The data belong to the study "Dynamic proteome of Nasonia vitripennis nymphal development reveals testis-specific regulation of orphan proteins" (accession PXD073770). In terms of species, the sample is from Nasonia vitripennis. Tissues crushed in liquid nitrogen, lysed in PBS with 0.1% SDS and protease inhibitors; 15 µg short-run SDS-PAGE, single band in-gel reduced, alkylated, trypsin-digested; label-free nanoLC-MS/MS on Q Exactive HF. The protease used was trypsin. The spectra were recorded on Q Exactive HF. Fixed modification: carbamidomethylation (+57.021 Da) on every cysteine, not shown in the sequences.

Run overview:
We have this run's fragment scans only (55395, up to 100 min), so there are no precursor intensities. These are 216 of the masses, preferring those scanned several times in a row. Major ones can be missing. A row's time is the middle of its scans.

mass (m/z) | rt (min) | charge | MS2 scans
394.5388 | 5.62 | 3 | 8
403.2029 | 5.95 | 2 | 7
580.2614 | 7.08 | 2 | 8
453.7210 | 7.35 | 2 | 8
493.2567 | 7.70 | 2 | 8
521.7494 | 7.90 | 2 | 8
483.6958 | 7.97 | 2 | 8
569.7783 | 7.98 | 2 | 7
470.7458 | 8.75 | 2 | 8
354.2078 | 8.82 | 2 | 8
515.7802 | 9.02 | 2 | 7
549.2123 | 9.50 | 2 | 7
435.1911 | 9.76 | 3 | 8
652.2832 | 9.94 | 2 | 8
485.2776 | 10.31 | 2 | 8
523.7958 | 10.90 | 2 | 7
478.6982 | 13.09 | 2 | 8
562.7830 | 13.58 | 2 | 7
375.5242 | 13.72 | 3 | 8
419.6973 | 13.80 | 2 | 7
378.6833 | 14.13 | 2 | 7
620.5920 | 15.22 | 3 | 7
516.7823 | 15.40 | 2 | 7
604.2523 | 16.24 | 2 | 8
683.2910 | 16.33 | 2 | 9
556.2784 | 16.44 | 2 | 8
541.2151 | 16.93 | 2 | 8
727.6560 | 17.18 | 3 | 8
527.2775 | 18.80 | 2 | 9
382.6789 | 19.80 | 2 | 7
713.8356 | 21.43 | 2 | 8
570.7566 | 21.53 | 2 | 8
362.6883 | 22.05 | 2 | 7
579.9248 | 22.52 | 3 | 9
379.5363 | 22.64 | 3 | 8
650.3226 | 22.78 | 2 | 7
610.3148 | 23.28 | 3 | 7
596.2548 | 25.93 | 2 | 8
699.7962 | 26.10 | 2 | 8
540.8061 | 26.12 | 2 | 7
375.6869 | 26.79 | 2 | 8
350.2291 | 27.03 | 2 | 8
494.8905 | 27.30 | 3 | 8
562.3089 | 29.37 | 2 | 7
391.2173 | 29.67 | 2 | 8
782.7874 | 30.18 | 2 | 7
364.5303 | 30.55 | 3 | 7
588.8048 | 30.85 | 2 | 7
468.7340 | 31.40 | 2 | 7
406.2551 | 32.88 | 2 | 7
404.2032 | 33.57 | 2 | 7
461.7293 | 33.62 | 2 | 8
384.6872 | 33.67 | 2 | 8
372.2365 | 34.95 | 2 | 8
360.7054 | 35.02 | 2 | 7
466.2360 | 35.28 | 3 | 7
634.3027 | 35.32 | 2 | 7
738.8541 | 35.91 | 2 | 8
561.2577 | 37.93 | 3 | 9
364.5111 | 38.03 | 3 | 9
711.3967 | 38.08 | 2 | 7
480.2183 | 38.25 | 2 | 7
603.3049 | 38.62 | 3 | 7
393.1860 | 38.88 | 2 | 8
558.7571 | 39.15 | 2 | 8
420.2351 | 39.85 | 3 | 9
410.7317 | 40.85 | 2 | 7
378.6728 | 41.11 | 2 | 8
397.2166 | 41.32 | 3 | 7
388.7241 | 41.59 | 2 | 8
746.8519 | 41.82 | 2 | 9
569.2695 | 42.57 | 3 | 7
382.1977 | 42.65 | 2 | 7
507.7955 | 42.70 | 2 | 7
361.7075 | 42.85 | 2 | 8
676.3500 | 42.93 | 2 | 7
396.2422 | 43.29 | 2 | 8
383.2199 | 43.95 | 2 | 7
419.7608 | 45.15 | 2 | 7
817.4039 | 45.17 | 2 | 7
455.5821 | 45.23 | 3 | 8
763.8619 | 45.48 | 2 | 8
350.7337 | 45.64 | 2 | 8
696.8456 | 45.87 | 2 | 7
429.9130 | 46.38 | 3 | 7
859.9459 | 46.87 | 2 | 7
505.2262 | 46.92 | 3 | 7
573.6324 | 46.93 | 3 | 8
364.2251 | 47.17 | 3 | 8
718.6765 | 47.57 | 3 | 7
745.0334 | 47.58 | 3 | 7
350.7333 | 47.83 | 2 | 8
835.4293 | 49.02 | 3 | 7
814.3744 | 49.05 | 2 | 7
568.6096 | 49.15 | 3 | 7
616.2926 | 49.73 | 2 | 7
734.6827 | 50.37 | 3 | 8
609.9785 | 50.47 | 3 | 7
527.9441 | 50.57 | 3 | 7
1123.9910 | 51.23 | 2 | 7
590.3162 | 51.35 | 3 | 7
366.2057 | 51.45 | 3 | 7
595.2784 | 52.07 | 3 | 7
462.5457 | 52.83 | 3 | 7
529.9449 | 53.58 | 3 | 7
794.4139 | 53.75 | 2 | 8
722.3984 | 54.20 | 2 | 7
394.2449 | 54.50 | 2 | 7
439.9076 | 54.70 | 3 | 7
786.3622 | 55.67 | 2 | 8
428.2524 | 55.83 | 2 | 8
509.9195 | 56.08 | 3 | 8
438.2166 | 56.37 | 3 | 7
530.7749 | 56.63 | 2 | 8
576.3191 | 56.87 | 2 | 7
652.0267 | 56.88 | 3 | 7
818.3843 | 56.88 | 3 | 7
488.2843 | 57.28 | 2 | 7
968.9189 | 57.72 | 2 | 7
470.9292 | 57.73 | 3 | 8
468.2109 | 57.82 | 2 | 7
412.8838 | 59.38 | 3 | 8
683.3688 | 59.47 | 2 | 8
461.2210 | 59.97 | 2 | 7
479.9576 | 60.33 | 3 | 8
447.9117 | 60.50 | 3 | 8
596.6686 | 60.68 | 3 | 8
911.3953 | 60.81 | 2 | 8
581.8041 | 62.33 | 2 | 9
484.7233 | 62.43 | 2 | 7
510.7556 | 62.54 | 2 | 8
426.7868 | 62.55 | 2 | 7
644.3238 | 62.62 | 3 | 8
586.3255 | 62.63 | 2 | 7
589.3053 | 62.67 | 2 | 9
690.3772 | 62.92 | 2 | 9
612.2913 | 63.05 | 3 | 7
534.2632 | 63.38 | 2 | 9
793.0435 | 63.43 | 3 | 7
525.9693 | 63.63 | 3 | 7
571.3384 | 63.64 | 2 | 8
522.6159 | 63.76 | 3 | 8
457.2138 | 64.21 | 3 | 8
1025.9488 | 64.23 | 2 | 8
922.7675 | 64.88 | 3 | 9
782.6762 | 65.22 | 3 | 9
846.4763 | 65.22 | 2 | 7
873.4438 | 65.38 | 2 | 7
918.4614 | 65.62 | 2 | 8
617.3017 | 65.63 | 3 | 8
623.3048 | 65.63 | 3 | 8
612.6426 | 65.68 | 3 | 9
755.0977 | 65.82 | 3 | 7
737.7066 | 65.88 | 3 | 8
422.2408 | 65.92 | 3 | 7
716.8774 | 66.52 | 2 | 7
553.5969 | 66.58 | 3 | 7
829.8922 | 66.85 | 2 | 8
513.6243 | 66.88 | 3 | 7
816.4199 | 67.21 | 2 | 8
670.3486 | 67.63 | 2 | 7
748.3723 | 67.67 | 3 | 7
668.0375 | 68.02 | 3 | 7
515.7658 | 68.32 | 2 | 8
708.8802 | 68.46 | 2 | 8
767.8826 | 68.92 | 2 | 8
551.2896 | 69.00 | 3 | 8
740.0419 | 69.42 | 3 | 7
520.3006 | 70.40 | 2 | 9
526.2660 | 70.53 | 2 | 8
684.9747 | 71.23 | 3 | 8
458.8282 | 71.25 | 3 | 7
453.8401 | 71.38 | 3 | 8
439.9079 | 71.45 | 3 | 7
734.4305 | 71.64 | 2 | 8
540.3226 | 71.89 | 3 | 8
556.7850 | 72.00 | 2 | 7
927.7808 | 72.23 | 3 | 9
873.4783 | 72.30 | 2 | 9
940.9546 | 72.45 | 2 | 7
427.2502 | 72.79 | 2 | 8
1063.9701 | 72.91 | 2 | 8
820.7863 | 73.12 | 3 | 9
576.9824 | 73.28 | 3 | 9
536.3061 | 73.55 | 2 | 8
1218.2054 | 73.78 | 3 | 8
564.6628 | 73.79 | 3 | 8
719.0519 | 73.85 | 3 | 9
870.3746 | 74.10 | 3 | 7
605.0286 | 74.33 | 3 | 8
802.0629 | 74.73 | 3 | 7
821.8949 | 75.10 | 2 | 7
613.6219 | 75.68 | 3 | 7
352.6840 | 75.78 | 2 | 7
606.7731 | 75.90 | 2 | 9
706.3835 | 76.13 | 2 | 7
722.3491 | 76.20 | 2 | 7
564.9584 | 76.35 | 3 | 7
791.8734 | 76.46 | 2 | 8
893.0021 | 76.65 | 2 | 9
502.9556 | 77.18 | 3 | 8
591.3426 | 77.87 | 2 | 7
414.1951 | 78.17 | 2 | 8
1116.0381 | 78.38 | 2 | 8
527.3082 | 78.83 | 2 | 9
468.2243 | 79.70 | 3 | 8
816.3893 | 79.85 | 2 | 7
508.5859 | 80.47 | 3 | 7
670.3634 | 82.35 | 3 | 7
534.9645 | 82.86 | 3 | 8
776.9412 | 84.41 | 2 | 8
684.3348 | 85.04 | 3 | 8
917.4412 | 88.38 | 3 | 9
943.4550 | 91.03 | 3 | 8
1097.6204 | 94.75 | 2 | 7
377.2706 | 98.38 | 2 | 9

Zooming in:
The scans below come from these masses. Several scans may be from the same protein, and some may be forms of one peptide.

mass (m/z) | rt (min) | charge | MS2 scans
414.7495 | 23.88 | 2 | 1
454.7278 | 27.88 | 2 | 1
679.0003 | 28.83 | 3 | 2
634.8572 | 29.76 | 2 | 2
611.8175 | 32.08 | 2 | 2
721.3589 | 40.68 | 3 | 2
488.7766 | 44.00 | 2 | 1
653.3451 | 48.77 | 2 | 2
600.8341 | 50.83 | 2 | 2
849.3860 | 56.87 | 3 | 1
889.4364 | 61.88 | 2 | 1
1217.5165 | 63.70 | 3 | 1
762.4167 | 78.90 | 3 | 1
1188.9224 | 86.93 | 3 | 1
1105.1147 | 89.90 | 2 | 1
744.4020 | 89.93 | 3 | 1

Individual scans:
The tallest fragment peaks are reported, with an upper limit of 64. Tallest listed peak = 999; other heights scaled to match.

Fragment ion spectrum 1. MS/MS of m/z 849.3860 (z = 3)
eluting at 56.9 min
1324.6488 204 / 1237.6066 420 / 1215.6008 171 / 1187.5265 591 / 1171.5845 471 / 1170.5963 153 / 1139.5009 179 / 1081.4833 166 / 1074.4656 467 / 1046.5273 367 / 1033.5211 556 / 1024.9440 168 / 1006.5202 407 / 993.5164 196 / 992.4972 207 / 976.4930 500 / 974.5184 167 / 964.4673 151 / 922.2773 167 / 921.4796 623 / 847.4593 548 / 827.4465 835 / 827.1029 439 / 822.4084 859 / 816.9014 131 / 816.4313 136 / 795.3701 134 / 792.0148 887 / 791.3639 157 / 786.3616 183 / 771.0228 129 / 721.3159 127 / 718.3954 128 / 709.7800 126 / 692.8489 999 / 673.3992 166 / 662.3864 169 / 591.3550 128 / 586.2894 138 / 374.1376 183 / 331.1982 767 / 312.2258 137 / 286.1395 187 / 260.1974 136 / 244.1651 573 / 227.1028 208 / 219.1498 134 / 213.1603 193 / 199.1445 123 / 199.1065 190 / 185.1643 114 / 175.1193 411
Call: GLPEM[+15.9949]CDGTDKSGSTAVCAFISPK isolated at M+2, probability 90%
Source protein: PPM-type phosphatase domain-containing protein (100123349, A0A7M7LMM6)
Interpreted peaks: 244.17 is y2 | 331.20 is y3 | 374.14 is int. PEM[+15.9949] | 591.36 is y5 | 662.39 is y6 | 792.01 is y22(3+) | 822.41 is y7 | 921.48 is y8 | 974.52 is y9-18 | 1074.47 is y20(2+) | 1187.53 is y22(2+) | 1237.61 is y12 | 1324.65 is y13

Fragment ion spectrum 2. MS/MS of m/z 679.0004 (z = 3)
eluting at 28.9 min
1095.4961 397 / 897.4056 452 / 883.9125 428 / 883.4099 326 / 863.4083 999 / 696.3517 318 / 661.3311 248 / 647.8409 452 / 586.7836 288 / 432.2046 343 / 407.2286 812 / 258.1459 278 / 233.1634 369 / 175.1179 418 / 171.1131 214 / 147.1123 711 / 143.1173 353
Call: KLLDEESKNDPETEPYK, probability 90%
Source protein: KIF-binding protein (A0A7M7R0E5)
Interpreted peaks: 147.11 is y1 | 407.23 is y3 | 432.20 is y7(2+) | 586.78 is b10(2+) | 863.41 is y7 | 897.41 is y15(2+)

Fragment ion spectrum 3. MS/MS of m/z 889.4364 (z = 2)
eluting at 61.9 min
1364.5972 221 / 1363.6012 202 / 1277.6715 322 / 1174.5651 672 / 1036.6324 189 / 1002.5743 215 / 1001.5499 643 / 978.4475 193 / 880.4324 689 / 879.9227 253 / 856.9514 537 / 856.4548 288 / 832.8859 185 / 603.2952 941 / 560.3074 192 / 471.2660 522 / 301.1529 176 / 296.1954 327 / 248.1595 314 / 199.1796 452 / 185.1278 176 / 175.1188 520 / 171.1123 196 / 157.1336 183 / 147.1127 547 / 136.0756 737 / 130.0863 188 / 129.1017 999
Call: none found

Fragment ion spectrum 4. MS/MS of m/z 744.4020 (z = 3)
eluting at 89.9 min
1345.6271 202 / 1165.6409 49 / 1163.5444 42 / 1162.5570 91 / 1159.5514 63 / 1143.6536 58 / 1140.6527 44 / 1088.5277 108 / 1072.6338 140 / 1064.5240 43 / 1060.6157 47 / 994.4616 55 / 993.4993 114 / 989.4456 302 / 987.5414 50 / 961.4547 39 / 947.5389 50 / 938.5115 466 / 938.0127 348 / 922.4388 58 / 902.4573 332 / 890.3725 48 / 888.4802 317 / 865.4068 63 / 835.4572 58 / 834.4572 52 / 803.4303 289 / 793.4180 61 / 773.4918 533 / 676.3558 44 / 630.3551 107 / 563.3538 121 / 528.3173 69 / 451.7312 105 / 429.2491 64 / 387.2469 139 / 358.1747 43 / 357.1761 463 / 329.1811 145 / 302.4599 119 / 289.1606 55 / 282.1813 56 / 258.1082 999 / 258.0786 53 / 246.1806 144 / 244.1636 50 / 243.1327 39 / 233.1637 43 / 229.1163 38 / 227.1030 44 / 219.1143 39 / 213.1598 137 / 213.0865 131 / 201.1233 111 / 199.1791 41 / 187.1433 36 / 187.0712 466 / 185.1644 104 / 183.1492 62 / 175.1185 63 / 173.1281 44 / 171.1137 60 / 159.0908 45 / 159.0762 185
Call: DAAVVGLPDEVAGELPIAFVVK plus a sodium ion in place of a proton (+21.982 Da), site not determined, probability 90%
Source protein: Luciferin 4-monooxygenase (100121299, A0A7M7TDI1)
Interpreted peaks: 159.08 is a2 | 171.11 is int. AV | 173.13 is y3(2+) | 187.07 is b2 | 201.12 is int. EV-28 | 219.11 is int. AF | 229.12 is int. EV | 243.13 is int. EL | 246.18 is y2 | 258.11 is b3 | 282.18 is y5(2+) | 329.18 is a4 | 357.18 is b4 | 387.25 is y7(2+) | 429.25 is int. PIAF | 528.32 is y10-17(2+) | 563.35 is y5 | 773.49 is y7 | 803.43 is y15(2+) | 888.48 is y17(2+) | 938.01 is y18(2+) | 938.51 is y18(2+)+i | 961.45 is a10 | 987.54 is y19(2+) | 989.45 is b10 | 1072.63 is y10 | 1088.53 is b11 | 1159.55 is b12 | 1345.63 is b14

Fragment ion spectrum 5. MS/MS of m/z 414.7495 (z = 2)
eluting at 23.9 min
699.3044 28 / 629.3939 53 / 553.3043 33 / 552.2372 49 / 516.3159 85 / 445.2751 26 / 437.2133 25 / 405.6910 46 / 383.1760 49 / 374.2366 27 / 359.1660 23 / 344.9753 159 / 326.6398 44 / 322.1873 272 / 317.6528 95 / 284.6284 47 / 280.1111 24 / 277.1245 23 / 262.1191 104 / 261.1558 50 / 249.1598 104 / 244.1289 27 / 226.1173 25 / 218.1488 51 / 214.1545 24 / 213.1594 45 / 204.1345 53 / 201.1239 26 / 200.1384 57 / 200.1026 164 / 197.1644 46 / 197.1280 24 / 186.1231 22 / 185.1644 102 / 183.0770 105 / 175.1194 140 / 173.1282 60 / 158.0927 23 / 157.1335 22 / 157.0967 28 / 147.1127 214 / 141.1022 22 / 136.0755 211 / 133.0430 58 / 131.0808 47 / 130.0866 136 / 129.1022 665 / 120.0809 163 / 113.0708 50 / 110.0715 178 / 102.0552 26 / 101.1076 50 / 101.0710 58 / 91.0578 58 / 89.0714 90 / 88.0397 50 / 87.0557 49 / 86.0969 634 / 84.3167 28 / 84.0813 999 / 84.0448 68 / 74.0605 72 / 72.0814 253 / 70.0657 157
Call: AQIAANLK, probability 70%; else QAIAIANK, probability 10%
More than one peptide fits the precursor and some of the fragments.
Interpreted peaks (best match): 84.04 is imm. Q-17 | 84.08 is imm. K-17 | 86.10 is imm. L/I | 87.06 is imm. N | 101.07 is imm. Q | 101.11 is imm. K | 129.10 is y1-18 | 130.09 is y1-17 | 147.11 is y1 | 183.08 is b2-17 | 200.10 is b2 | 374.24 is y3 | 445.28 is y4 | 516.32 is y5 | 629.39 is y6

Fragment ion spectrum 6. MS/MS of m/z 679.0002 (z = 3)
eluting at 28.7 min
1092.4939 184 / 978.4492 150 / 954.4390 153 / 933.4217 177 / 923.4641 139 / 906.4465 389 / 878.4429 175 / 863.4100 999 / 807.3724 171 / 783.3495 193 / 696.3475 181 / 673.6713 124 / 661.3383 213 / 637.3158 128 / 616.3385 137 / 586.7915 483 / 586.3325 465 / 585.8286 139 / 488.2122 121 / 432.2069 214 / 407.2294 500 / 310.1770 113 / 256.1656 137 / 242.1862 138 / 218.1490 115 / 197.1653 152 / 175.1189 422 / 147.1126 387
The same precursor as scan 2 and at about the same time. Shared peaks include that scan's b10(2+), y1, y3, y7 and y7(2+).
Call: KLLDEESKNDPETEPYK, probability 99%
Source protein: KIF-binding protein (A0A7M7R0E5)
Interpreted peaks: 147.11 is y1 | 242.19 is b2 | 310.18 is y2 | 407.23 is y3 | 432.21 is y7(2+) | 586.79 is b10(2+) | 637.32 is y5 | 783.35 is y13(2+) | 863.41 is y7 | 978.45 is y8 | 1092.49 is y9

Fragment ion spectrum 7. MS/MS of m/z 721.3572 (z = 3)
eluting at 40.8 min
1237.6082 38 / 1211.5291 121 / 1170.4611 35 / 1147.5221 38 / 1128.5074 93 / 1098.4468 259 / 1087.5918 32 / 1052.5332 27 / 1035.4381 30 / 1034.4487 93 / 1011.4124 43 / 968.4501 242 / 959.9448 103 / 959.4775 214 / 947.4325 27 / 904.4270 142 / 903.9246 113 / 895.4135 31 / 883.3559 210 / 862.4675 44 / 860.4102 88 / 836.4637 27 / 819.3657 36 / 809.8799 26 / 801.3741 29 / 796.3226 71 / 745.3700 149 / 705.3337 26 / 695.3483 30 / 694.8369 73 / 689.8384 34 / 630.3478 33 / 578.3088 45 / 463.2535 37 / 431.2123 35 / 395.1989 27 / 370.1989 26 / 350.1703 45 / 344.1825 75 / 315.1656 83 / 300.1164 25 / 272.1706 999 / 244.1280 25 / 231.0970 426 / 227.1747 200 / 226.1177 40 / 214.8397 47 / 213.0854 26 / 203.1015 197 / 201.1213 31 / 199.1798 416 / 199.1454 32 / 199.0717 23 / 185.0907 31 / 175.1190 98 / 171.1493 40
Call: LIESTETGEDKPCSNIAGIK, probability 90%
Source protein: KIF-binding protein (A0A7M7R0E5)
Interpreted peaks: 199.18 is a2 | 227.17 is b2 | 315.17 is int. SNI | 694.84 is y13(2+) | 745.37 is y14(2+) | 801.37 is y15-17(2+) | 809.88 is y15(2+) | 860.41 is y16(2+) | 895.41 is y17-17(2+) | 903.92 is y17(2+) | 904.43 is y17(2+)+i | 959.94 is y18-17(2+) | 968.45 is y18(2+) | 1087.59 is y10
Probably mixed in: TELSQSDM[+15.9949]FDPR (2+), giving 175.12 is y1 | 231.10 is b2 | 272.17 is y2 | 344.18 is b3 | 431.21 is b4 | 796.32 is y6 | 883.36 is y7 | 1011.41 is y8 | 1098.45 is y9 | 1170.46 is b10 | 1211.53 is y10

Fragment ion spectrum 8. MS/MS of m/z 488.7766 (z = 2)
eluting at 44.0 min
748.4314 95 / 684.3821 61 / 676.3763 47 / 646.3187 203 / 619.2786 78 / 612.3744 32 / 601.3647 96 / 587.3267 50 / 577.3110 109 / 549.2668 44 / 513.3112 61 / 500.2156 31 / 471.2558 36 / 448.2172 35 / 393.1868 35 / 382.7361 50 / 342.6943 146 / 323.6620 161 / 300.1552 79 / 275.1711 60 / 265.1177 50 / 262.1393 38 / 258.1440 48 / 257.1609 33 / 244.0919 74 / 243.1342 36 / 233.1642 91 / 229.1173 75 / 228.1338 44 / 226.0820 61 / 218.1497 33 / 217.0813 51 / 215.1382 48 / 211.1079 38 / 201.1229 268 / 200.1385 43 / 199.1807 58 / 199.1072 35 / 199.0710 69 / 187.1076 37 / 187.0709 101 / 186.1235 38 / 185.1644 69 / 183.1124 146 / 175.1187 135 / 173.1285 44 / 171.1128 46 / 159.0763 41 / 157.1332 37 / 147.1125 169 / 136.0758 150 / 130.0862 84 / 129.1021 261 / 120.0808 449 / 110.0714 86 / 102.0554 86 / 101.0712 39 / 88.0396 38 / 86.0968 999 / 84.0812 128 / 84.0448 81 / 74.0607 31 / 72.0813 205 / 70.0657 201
Call: EVFLNVQK, probability 98%
Source protein: KIF-binding protein (A0A7M7R0E5)
Interpreted peaks: 72.08 is imm. V | 84.04 is imm. E-18 | 84.08 is imm. K-17 | 86.10 is imm. L/I | 101.07 is imm. Q | 102.06 is a1 | 120.08 is imm. F | 129.10 is y1-18 | 130.09 is y1-17 | 147.11 is y1 | 200.14 is int. LN-28 | 201.12 is a2 | 211.11 is b2-18 | 228.13 is int. LN | 229.12 is b2 | 257.16 is y2-18 | 258.14 is y2-17 | 275.17 is y2 | 471.26 is b4-18 | 601.36 is y5 | 748.43 is y6

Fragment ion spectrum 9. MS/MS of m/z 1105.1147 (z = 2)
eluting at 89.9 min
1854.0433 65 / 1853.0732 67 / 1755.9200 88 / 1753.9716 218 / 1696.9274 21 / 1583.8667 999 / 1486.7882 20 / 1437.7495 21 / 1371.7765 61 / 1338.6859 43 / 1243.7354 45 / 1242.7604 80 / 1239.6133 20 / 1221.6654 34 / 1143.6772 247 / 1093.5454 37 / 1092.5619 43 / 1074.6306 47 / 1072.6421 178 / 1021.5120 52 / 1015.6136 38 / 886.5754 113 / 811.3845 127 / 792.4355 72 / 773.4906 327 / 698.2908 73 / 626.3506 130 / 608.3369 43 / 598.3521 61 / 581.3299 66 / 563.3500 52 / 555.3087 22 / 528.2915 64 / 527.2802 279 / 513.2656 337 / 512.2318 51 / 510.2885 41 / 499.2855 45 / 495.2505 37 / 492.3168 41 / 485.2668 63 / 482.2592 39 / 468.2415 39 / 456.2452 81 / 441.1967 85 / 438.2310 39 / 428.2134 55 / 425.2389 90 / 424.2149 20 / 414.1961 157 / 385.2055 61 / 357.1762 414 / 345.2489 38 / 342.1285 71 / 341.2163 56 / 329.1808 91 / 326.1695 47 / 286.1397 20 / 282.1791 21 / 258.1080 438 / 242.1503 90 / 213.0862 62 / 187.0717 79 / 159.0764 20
Compared with scan 4, this peptide measures about 21.97 Da lighter. Recurring here: scan 4's b2, b3, b4, y5, y7 and y10. Moved by the same mass, divided by the ion's charge: scan 4's y15(2+) to 792.44.
Call: DAAVVGLPDEVAGELPIAFVVK, probability 99%
Source protein: Luciferin 4-monooxygenase (100121299, A0A7M7TDI1)
Interpreted peaks: 159.08 is a2 | 187.07 is b2 | 213.09 is int. PD | 242.15 is int. AAV | 258.11 is b3 | 282.18 is int. PIA | 326.17 is int. LPD | 329.18 is a4 | 341.22 is int. AAVV | 342.13 is int. PDE | 345.25 is y3 | 357.18 is b4 | 438.23 is b5-18 | 441.20 is int. PDEV | 456.25 is b5 | 492.32 is y4 | 495.25 is b6-18 | 512.23 is int. PDEVA | 513.27 is b6 | 563.35 is y5 | 598.35 is a7 | 608.34 is b7-18 | 626.35 is b7 | 773.49 is y7 | 792.44 is y15(2+) | 886.58 is y8 | 1015.61 is y9 | 1072.64 is y10 | 1143.68 is y11 | 1371.78 is y13 | 1583.87 is y15 | 1753.97 is y17

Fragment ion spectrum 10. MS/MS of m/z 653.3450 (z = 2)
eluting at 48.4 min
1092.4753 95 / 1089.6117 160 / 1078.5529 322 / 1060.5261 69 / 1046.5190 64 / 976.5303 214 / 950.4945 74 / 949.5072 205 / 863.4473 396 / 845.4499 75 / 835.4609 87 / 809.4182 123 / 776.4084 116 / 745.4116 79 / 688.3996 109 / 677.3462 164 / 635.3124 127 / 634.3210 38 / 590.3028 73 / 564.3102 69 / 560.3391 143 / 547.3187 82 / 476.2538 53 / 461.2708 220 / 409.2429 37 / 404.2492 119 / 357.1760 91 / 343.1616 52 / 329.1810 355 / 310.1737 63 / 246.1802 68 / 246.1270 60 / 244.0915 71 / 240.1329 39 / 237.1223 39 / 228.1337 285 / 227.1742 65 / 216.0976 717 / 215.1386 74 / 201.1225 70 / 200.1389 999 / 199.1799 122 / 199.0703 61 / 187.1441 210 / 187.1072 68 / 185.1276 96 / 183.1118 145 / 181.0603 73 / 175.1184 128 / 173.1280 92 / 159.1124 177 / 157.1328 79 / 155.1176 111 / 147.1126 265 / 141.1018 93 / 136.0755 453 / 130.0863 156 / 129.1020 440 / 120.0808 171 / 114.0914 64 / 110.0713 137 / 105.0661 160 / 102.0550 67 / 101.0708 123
Call: NIENFQVTNVK, probability 99%
Source protein: Luciferin 4-monooxygenase (100121299, A0A7M7TDI1)
Interpreted peaks: 101.07 is imm. Q | 102.06 is imm. E | 120.08 is imm. F | 129.10 is y1-18 | 130.09 is y1-17 | 147.11 is y1 | 200.14 is a2 | 228.13 is b2 | 246.18 is y2 | 329.18 is a3 | 357.18 is b3 | 461.27 is y4 | 560.34 is y5 | 688.40 is y6 | 835.46 is y7 | 949.51 is y8 | 1078.55 is y9

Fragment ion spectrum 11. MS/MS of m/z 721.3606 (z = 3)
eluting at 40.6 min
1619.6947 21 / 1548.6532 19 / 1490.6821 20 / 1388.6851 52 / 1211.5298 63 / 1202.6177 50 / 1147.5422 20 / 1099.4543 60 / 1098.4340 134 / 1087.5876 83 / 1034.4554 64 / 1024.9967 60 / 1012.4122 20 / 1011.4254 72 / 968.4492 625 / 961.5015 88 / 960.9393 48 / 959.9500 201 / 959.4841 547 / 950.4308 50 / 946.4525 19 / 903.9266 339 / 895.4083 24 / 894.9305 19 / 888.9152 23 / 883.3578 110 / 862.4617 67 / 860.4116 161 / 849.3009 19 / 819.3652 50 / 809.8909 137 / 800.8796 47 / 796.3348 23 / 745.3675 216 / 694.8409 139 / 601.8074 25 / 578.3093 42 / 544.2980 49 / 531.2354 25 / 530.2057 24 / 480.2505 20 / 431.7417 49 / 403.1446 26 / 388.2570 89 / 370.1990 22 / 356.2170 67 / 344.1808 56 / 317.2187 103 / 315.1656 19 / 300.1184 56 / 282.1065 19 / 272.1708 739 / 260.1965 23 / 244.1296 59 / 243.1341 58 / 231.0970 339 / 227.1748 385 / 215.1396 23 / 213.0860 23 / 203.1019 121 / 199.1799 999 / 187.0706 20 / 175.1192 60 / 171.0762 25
Same precursor as scan 7 and at about the same time. Shared peaks include scan 7's b2, y10, y13(2+), y14(2+), y15(2+), y16(2+), y17(2+) and y18(2+).
Call: LIESTETGEDKPCSNIAGIK, probability 99%
Source protein: KIF-binding protein (A0A7M7R0E5)
Interpreted peaks: 187.07 is int. GE | 199.18 is a2 | 203.10 is int. TE-28 | 213.09 is int. TE-18 | 215.14 is int. IE-28 | 227.17 is b2 | 231.10 is int. TE | 243.13 is int. IE | 244.13 is int. DK | 260.20 is y2 | 315.17 is int. SNI | 317.22 is y3 | 356.22 is b3 | 388.26 is y4 | 403.14 is int. TGED | 480.25 is y9(2+) | 544.30 is b5 | 601.81 is y11(2+) | 694.84 is y13(2+) | 745.37 is y14(2+) | 800.88 is y15-18(2+) | 809.89 is y15(2+) | 860.41 is y16(2+) | 894.93 is y17-18(2+) | 895.41 is y17-17(2+) | 903.93 is y17(2+) | 959.48 is y9 | 959.95 is y18-17(2+) | 968.45 is y18(2+) | 1025.00 is y19(2+) | 1087.59 is y10 | 1202.62 is y11 | 1388.69 is y13

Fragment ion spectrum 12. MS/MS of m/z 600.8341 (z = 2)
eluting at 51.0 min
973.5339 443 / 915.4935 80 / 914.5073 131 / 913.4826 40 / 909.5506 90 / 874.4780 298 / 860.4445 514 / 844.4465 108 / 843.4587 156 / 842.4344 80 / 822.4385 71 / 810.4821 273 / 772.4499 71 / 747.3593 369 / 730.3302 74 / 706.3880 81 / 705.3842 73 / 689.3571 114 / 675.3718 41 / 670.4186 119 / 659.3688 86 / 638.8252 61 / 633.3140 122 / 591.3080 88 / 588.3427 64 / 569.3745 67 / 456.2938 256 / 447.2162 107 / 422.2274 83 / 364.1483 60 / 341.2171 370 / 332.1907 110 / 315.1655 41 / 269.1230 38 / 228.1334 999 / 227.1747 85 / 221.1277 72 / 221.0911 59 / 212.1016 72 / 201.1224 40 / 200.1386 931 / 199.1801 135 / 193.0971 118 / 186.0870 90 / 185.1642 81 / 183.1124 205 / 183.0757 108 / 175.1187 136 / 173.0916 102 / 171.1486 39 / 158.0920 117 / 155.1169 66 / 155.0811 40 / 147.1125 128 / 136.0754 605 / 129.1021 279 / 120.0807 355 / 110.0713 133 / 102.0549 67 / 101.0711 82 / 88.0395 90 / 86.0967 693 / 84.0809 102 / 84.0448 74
Call: NLLLNSVDNAK, probability 99%
Source protein: KIF-binding protein (A0A7M7R0E5)
Interpreted peaks: 84.08 is imm. K-17 | 86.10 is imm. L/I | 88.04 is imm. D | 129.10 is y1-18 | 147.11 is y1 | 158.09 is int. NA-28 | 186.09 is int. NA | 199.18 is int. LL-28 | 200.14 is a2 | 201.12 is y2-17 | 227.17 is int. LL | 228.13 is b2 | 315.17 is y3-17 | 332.19 is y3 | 341.22 is b3 | 447.22 is y4 | 633.31 is y6 | 730.33 is y7-17 | 747.36 is y7 | 842.43 is y8-18 | 860.44 is y8 | 973.53 is y9

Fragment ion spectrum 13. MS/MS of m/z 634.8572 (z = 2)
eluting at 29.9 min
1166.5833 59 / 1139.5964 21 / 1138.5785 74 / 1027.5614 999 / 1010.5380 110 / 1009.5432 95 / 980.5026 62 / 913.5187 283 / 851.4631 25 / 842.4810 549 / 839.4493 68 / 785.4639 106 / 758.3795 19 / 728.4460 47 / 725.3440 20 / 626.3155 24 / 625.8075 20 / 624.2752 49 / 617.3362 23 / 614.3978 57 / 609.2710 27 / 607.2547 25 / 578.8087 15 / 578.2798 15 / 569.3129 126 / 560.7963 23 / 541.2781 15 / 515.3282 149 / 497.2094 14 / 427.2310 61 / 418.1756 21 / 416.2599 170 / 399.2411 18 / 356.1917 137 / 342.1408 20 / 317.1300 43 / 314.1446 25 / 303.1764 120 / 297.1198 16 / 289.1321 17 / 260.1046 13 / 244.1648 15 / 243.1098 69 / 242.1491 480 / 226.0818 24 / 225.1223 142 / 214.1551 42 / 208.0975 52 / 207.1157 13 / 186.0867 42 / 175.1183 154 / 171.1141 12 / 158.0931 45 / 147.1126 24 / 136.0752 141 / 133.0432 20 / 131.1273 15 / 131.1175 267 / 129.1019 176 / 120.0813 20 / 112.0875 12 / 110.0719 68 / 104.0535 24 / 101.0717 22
Call: IQNAGGNVVIQR, probability 99%
Source protein: PPM-type phosphatase domain-containing protein (100123349, A0A7M7LMM6)
Interpreted peaks: 101.07 is imm. Q | 112.09 is imm. R-17 | 158.09 is y1-17 | 175.12 is y1 | 186.09 is int. NA | 214.16 is a2 | 225.12 is b2-17 | 242.15 is b2 | 243.11 is int. QN | 303.18 is y2 | 314.14 is int. QNA | 356.19 is b3 | 416.26 is y3 | 427.23 is b4 | 515.33 is y4 | 614.40 is y5 | 728.45 is y6 | 785.46 is y7 | 842.48 is y8 | 913.52 is y9 | 1010.54 is y10-17 | 1027.56 is y10

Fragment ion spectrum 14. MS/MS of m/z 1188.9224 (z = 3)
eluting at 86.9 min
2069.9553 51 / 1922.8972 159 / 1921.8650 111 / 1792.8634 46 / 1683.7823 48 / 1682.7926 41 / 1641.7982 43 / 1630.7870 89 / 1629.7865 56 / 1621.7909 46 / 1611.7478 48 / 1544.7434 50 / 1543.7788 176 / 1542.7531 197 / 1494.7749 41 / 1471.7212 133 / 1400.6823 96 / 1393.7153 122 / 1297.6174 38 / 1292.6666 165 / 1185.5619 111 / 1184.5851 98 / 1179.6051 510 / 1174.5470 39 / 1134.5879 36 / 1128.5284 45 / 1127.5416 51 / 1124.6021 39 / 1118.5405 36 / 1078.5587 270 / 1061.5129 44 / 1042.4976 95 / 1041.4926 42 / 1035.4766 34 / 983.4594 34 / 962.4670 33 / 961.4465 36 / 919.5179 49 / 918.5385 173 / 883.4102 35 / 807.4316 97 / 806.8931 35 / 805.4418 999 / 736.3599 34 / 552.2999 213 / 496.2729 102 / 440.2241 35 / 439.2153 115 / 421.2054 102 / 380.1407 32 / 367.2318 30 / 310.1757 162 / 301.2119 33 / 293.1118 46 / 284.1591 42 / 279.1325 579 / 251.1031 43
Call: STLLSTLTHTESEAASYEFTTLTCIPGVIEYK isolated at M+2, probability 99%
Source protein: Developmentally-regulated GTP-binding protein 2 (100118319, A0A7M7G457)
Interpreted peaks: 251.10 is int. SY | 284.16 is b3-18 | 293.11 is int. YE | 310.18 is y2 | 367.23 is int. IPGV | 380.14 is int. SYE | 421.21 is y3-18 | 439.22 is y3 | 496.27 is int. PGVIE | 552.30 is y4 | 736.36 is b14(2+) | 805.44 is y7 | 918.54 is y8 | 961.45 is b18(2+) | 1061.51 is y9-17 | 1078.56 is y9 | 1179.61 is y10 | 1184.59 is b11 | 1292.67 is y11 | 1393.72 is y12 | 1400.68 is b13 | 1471.72 is b14 | 1494.77 is y13 | 1542.75 is b15 | 1611.75 is b16-18 | 1629.79 is b16 | 1630.79 is b16+i | 1792.86 is b17 | 1921.87 is b18

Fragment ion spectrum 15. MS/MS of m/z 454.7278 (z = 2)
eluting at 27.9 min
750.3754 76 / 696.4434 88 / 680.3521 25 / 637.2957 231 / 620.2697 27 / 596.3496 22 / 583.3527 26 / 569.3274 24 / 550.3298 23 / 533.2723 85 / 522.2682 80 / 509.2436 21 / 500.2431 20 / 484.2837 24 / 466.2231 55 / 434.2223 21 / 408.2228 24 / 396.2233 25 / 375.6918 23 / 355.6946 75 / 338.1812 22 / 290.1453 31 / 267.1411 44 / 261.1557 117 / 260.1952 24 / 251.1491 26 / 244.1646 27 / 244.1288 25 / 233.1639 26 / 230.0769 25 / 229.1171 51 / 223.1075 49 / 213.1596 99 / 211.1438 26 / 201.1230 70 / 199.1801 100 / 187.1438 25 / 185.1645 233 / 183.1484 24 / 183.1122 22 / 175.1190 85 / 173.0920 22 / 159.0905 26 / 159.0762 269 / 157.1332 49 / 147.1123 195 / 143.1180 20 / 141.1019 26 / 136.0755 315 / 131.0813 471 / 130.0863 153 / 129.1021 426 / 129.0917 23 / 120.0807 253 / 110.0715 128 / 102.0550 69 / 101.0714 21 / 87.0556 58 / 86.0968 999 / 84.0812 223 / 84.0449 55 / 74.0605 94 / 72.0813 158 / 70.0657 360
Call: SAIDNFNK, probability 99%
Source protein: KIF-binding protein (A0A7M7R0E5)
Interpreted peaks: 84.08 is imm. K-17 | 86.10 is imm. L/I | 87.06 is imm. N | 120.08 is imm. F | 129.10 is y1-18 | 130.09 is y1-17 | 131.08 is a2 | 147.11 is y1 | 159.08 is b2 | 201.12 is int. ID-28 | 229.12 is int. ID | 230.08 is int. DN | 244.13 is y2-17 | 244.16 is a3 | 261.16 is y2 | 375.69 is y6(2+) | 408.22 is y3 | 522.27 is y4 | 620.27 is y5-17 | 637.30 is y5 | 750.38 is y6

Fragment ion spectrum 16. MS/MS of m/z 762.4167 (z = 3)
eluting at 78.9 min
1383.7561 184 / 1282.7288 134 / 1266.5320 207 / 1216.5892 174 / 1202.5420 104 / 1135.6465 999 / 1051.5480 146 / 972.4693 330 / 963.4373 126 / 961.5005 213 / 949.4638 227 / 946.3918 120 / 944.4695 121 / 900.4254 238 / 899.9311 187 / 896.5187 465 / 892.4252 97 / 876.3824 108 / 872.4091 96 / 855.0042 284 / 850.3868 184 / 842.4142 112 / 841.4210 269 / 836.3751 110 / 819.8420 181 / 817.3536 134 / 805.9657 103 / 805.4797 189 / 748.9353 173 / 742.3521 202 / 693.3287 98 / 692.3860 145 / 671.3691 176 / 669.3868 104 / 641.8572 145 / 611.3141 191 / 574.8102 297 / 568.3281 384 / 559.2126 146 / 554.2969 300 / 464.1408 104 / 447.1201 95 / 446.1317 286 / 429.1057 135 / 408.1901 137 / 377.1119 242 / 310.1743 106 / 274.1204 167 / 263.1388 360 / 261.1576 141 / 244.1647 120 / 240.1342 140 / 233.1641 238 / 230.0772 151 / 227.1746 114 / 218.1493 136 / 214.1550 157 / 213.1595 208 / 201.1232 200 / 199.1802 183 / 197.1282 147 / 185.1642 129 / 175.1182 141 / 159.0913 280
Call: DNM[+15.9949]SIVLITFPAAPKPNIEAK, probability 90%
Source protein: PPM-type phosphatase domain-containing protein (100123349, A0A7M7LMM6)
Interpreted peaks: 201.12 is y2-17 | 218.15 is y2 | 230.08 is b2 | 240.13 is int. PAA | 377.11 is b3 | 446.13 is b4-18 | 447.12 is b4-17 | 464.14 is b4 | 559.21 is b5-18 | 568.33 is y11(2+) | 641.86 is y12(2+) | 671.37 is y6 | 692.39 is y13(2+) | 748.94 is y14(2+) | 805.48 is y15(2+) | 855.00 is y16(2+) | 896.52 is y8 | 961.50 is b18-17(2+) | 1135.65 is y11 | 1282.73 is y12 | 1383.76 is y13

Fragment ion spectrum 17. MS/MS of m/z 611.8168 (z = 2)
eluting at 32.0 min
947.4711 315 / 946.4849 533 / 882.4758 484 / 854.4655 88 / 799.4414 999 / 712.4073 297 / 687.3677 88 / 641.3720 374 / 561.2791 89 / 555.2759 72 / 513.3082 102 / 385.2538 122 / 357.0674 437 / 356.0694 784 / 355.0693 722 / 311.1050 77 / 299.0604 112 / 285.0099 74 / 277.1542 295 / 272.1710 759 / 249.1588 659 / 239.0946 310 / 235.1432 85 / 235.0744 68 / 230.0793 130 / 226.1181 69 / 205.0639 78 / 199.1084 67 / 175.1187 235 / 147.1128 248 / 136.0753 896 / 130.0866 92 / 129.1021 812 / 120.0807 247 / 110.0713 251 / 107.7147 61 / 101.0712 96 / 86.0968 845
Call: IYM[+15.9949]SAQQIPR, probability 99%
Source protein: VWFC domain-containing protein (A0A7M7IMN5)
Interpreted peaks: 86.10 is imm. L/I | 101.07 is imm. Q | 136.08 is imm. Y | 175.12 is y1 | 235.07 is int. M[+15.9949]S | 249.16 is a2 | 272.17 is y2 | 277.15 is b2 | 311.11 is int. YM[+15.9949] | 385.25 is y3 | 513.31 is y4 | 555.28 is y9(2+) | 641.37 is y5 | 712.41 is y6 | 799.44 is y7 | 882.48 is y8-64 | 946.48 is y8

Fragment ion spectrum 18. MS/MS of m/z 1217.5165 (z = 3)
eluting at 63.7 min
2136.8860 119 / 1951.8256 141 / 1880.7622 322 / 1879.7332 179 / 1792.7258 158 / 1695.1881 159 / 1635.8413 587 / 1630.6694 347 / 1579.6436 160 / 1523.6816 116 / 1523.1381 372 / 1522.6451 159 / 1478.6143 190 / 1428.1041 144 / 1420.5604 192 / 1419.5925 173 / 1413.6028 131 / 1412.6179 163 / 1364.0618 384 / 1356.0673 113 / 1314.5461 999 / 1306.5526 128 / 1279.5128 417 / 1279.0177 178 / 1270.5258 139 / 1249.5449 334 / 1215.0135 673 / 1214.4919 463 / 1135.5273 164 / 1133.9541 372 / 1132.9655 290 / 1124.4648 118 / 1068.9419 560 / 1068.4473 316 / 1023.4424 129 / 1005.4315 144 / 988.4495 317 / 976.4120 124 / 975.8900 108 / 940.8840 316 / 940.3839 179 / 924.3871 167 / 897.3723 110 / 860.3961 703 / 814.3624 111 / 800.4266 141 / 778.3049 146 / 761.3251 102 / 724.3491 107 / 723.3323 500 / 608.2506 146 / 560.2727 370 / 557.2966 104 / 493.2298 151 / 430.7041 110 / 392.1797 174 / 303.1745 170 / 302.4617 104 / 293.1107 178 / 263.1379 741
Call: VYETDSTQVAEYEGGAASGCYYNFQHYQEGAR, probability 99%
Source protein: VWFC domain-containing protein (A0A7M7IMN5)
Interpreted peaks: 263.14 is b2 | 293.11 is int. YE | 303.17 is y3 | 392.18 is b3 | 430.70 is y7(2+) | 493.23 is b4 | 560.27 is y5 | 608.25 is b5 | 723.33 is y6 | 778.30 is b7-18 | 860.40 is y7 | 924.39 is b8 | 940.38 is y15(2+) | 940.88 is y15(2+)+i | 975.89 is y16(2+) | 988.45 is y8 | 1005.43 is b9-18 | 1023.44 is b9 | 1068.45 is y19(2+) | 1068.94 is y19(2+)+i | 1124.46 is y20-17(2+) | 1132.97 is y20(2+) | 1135.53 is y9 | 1214.49 is y21(2+) | 1249.54 is y10 | 1270.53 is y22-17(2+) | 1279.02 is y22(2+) | 1279.51 is y22(2+)+i | 1314.55 is y23(2+) | 1364.06 is y24(2+) | 1412.62 is y11 | 1419.59 is y25-17(2+) | 1428.10 is y25(2+) | 1478.61 is y26(2+) | 1579.64 is y28(2+) | 1792.73 is y14 | 1879.73 is y15

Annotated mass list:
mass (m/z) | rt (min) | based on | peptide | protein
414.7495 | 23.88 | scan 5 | AQIAANLK (uncertain) | -
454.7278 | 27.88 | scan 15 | SAIDNFNK | KIF-binding protein (A0A7M7R0E5)
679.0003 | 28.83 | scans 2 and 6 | KLLDEESKNDPETEPYK | KIF-binding protein (A0A7M7R0E5)
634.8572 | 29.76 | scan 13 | IQNAGGNVVIQR | PPM-type phosphatase domain-containing protein (A0A7M7LMM6)
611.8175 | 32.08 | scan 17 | IYM[+15.9949]SAQQIPR | VWFC domain-containing protein (A0A7M7IMN5)
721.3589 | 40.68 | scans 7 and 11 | LIESTETGEDKPCSNIAGIK | KIF-binding protein (A0A7M7R0E5)
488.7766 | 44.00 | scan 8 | EVFLNVQK | KIF-binding protein (A0A7M7R0E5)
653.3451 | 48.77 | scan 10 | NIENFQVTNVK | Luciferin 4-monooxygenase (A0A7M7TDI1)
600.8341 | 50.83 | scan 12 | NLLLNSVDNAK | KIF-binding protein (A0A7M7R0E5)
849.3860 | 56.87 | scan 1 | GLPEM[+15.9949]CDGTDKSGSTAVCAFISPK isolated at M+2 | PPM-type phosphatase domain-containing protein (A0A7M7LMM6)
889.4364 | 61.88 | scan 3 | unknown | -
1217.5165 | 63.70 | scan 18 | VYETDSTQVAEYEGGAASGCYYNFQHYQEGAR | VWFC domain-containing protein (A0A7M7IMN5)
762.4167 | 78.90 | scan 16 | DNM[+15.9949]SIVLITFPAAPKPNIEAK | PPM-type phosphatase domain-containing protein (A0A7M7LMM6)
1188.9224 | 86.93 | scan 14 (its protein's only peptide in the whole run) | STLLSTLTHTESEAASYEFTTLTCIPGVIEYK isolated at M+2 | Developmentally-regulated GTP-binding protein 2 (A0A7M7G457) (rests on one peptide)
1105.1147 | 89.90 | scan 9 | DAAVVGLPDEVAGELPIAFVVK | Luciferin 4-monooxygenase (A0A7M7TDI1)
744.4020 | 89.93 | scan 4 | DAAVVGLPDEVAGELPIAFVVK + a sodium ion in place of a proton (+21.982 Da) (site open) | Luciferin 4-monooxygenase (A0A7M7TDI1)

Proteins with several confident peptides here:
- Scans 1, 13 and 16: 3 peptides of PPM-type phosphatase domain-containing protein (100123349, A0A7M7LMM6). These scans cover residues 107-130, 168-179 and 275-295 of its 377 residues.
- Scans 2, 6, 7, 8, 11, 12 and 15: 5 peptides of KIF-binding protein (A0A7M7R0E5). These scans cover residues 24-40, 54-64, 316-335, 379-386 and 498-505 of its 604 residues.
- Scans 4, 9 and 10: 2 peptides of Luciferin 4-monooxygenase (100121299, A0A7M7TDI1). These scans cover residues 172-182 and 465-486 of its 542 residues.
- Scans 17 and 18: 2 peptides of VWFC domain-containing protein (A0A7M7IMN5). These scans cover residues 32-63 and 2480-2489 of its 2629 residues.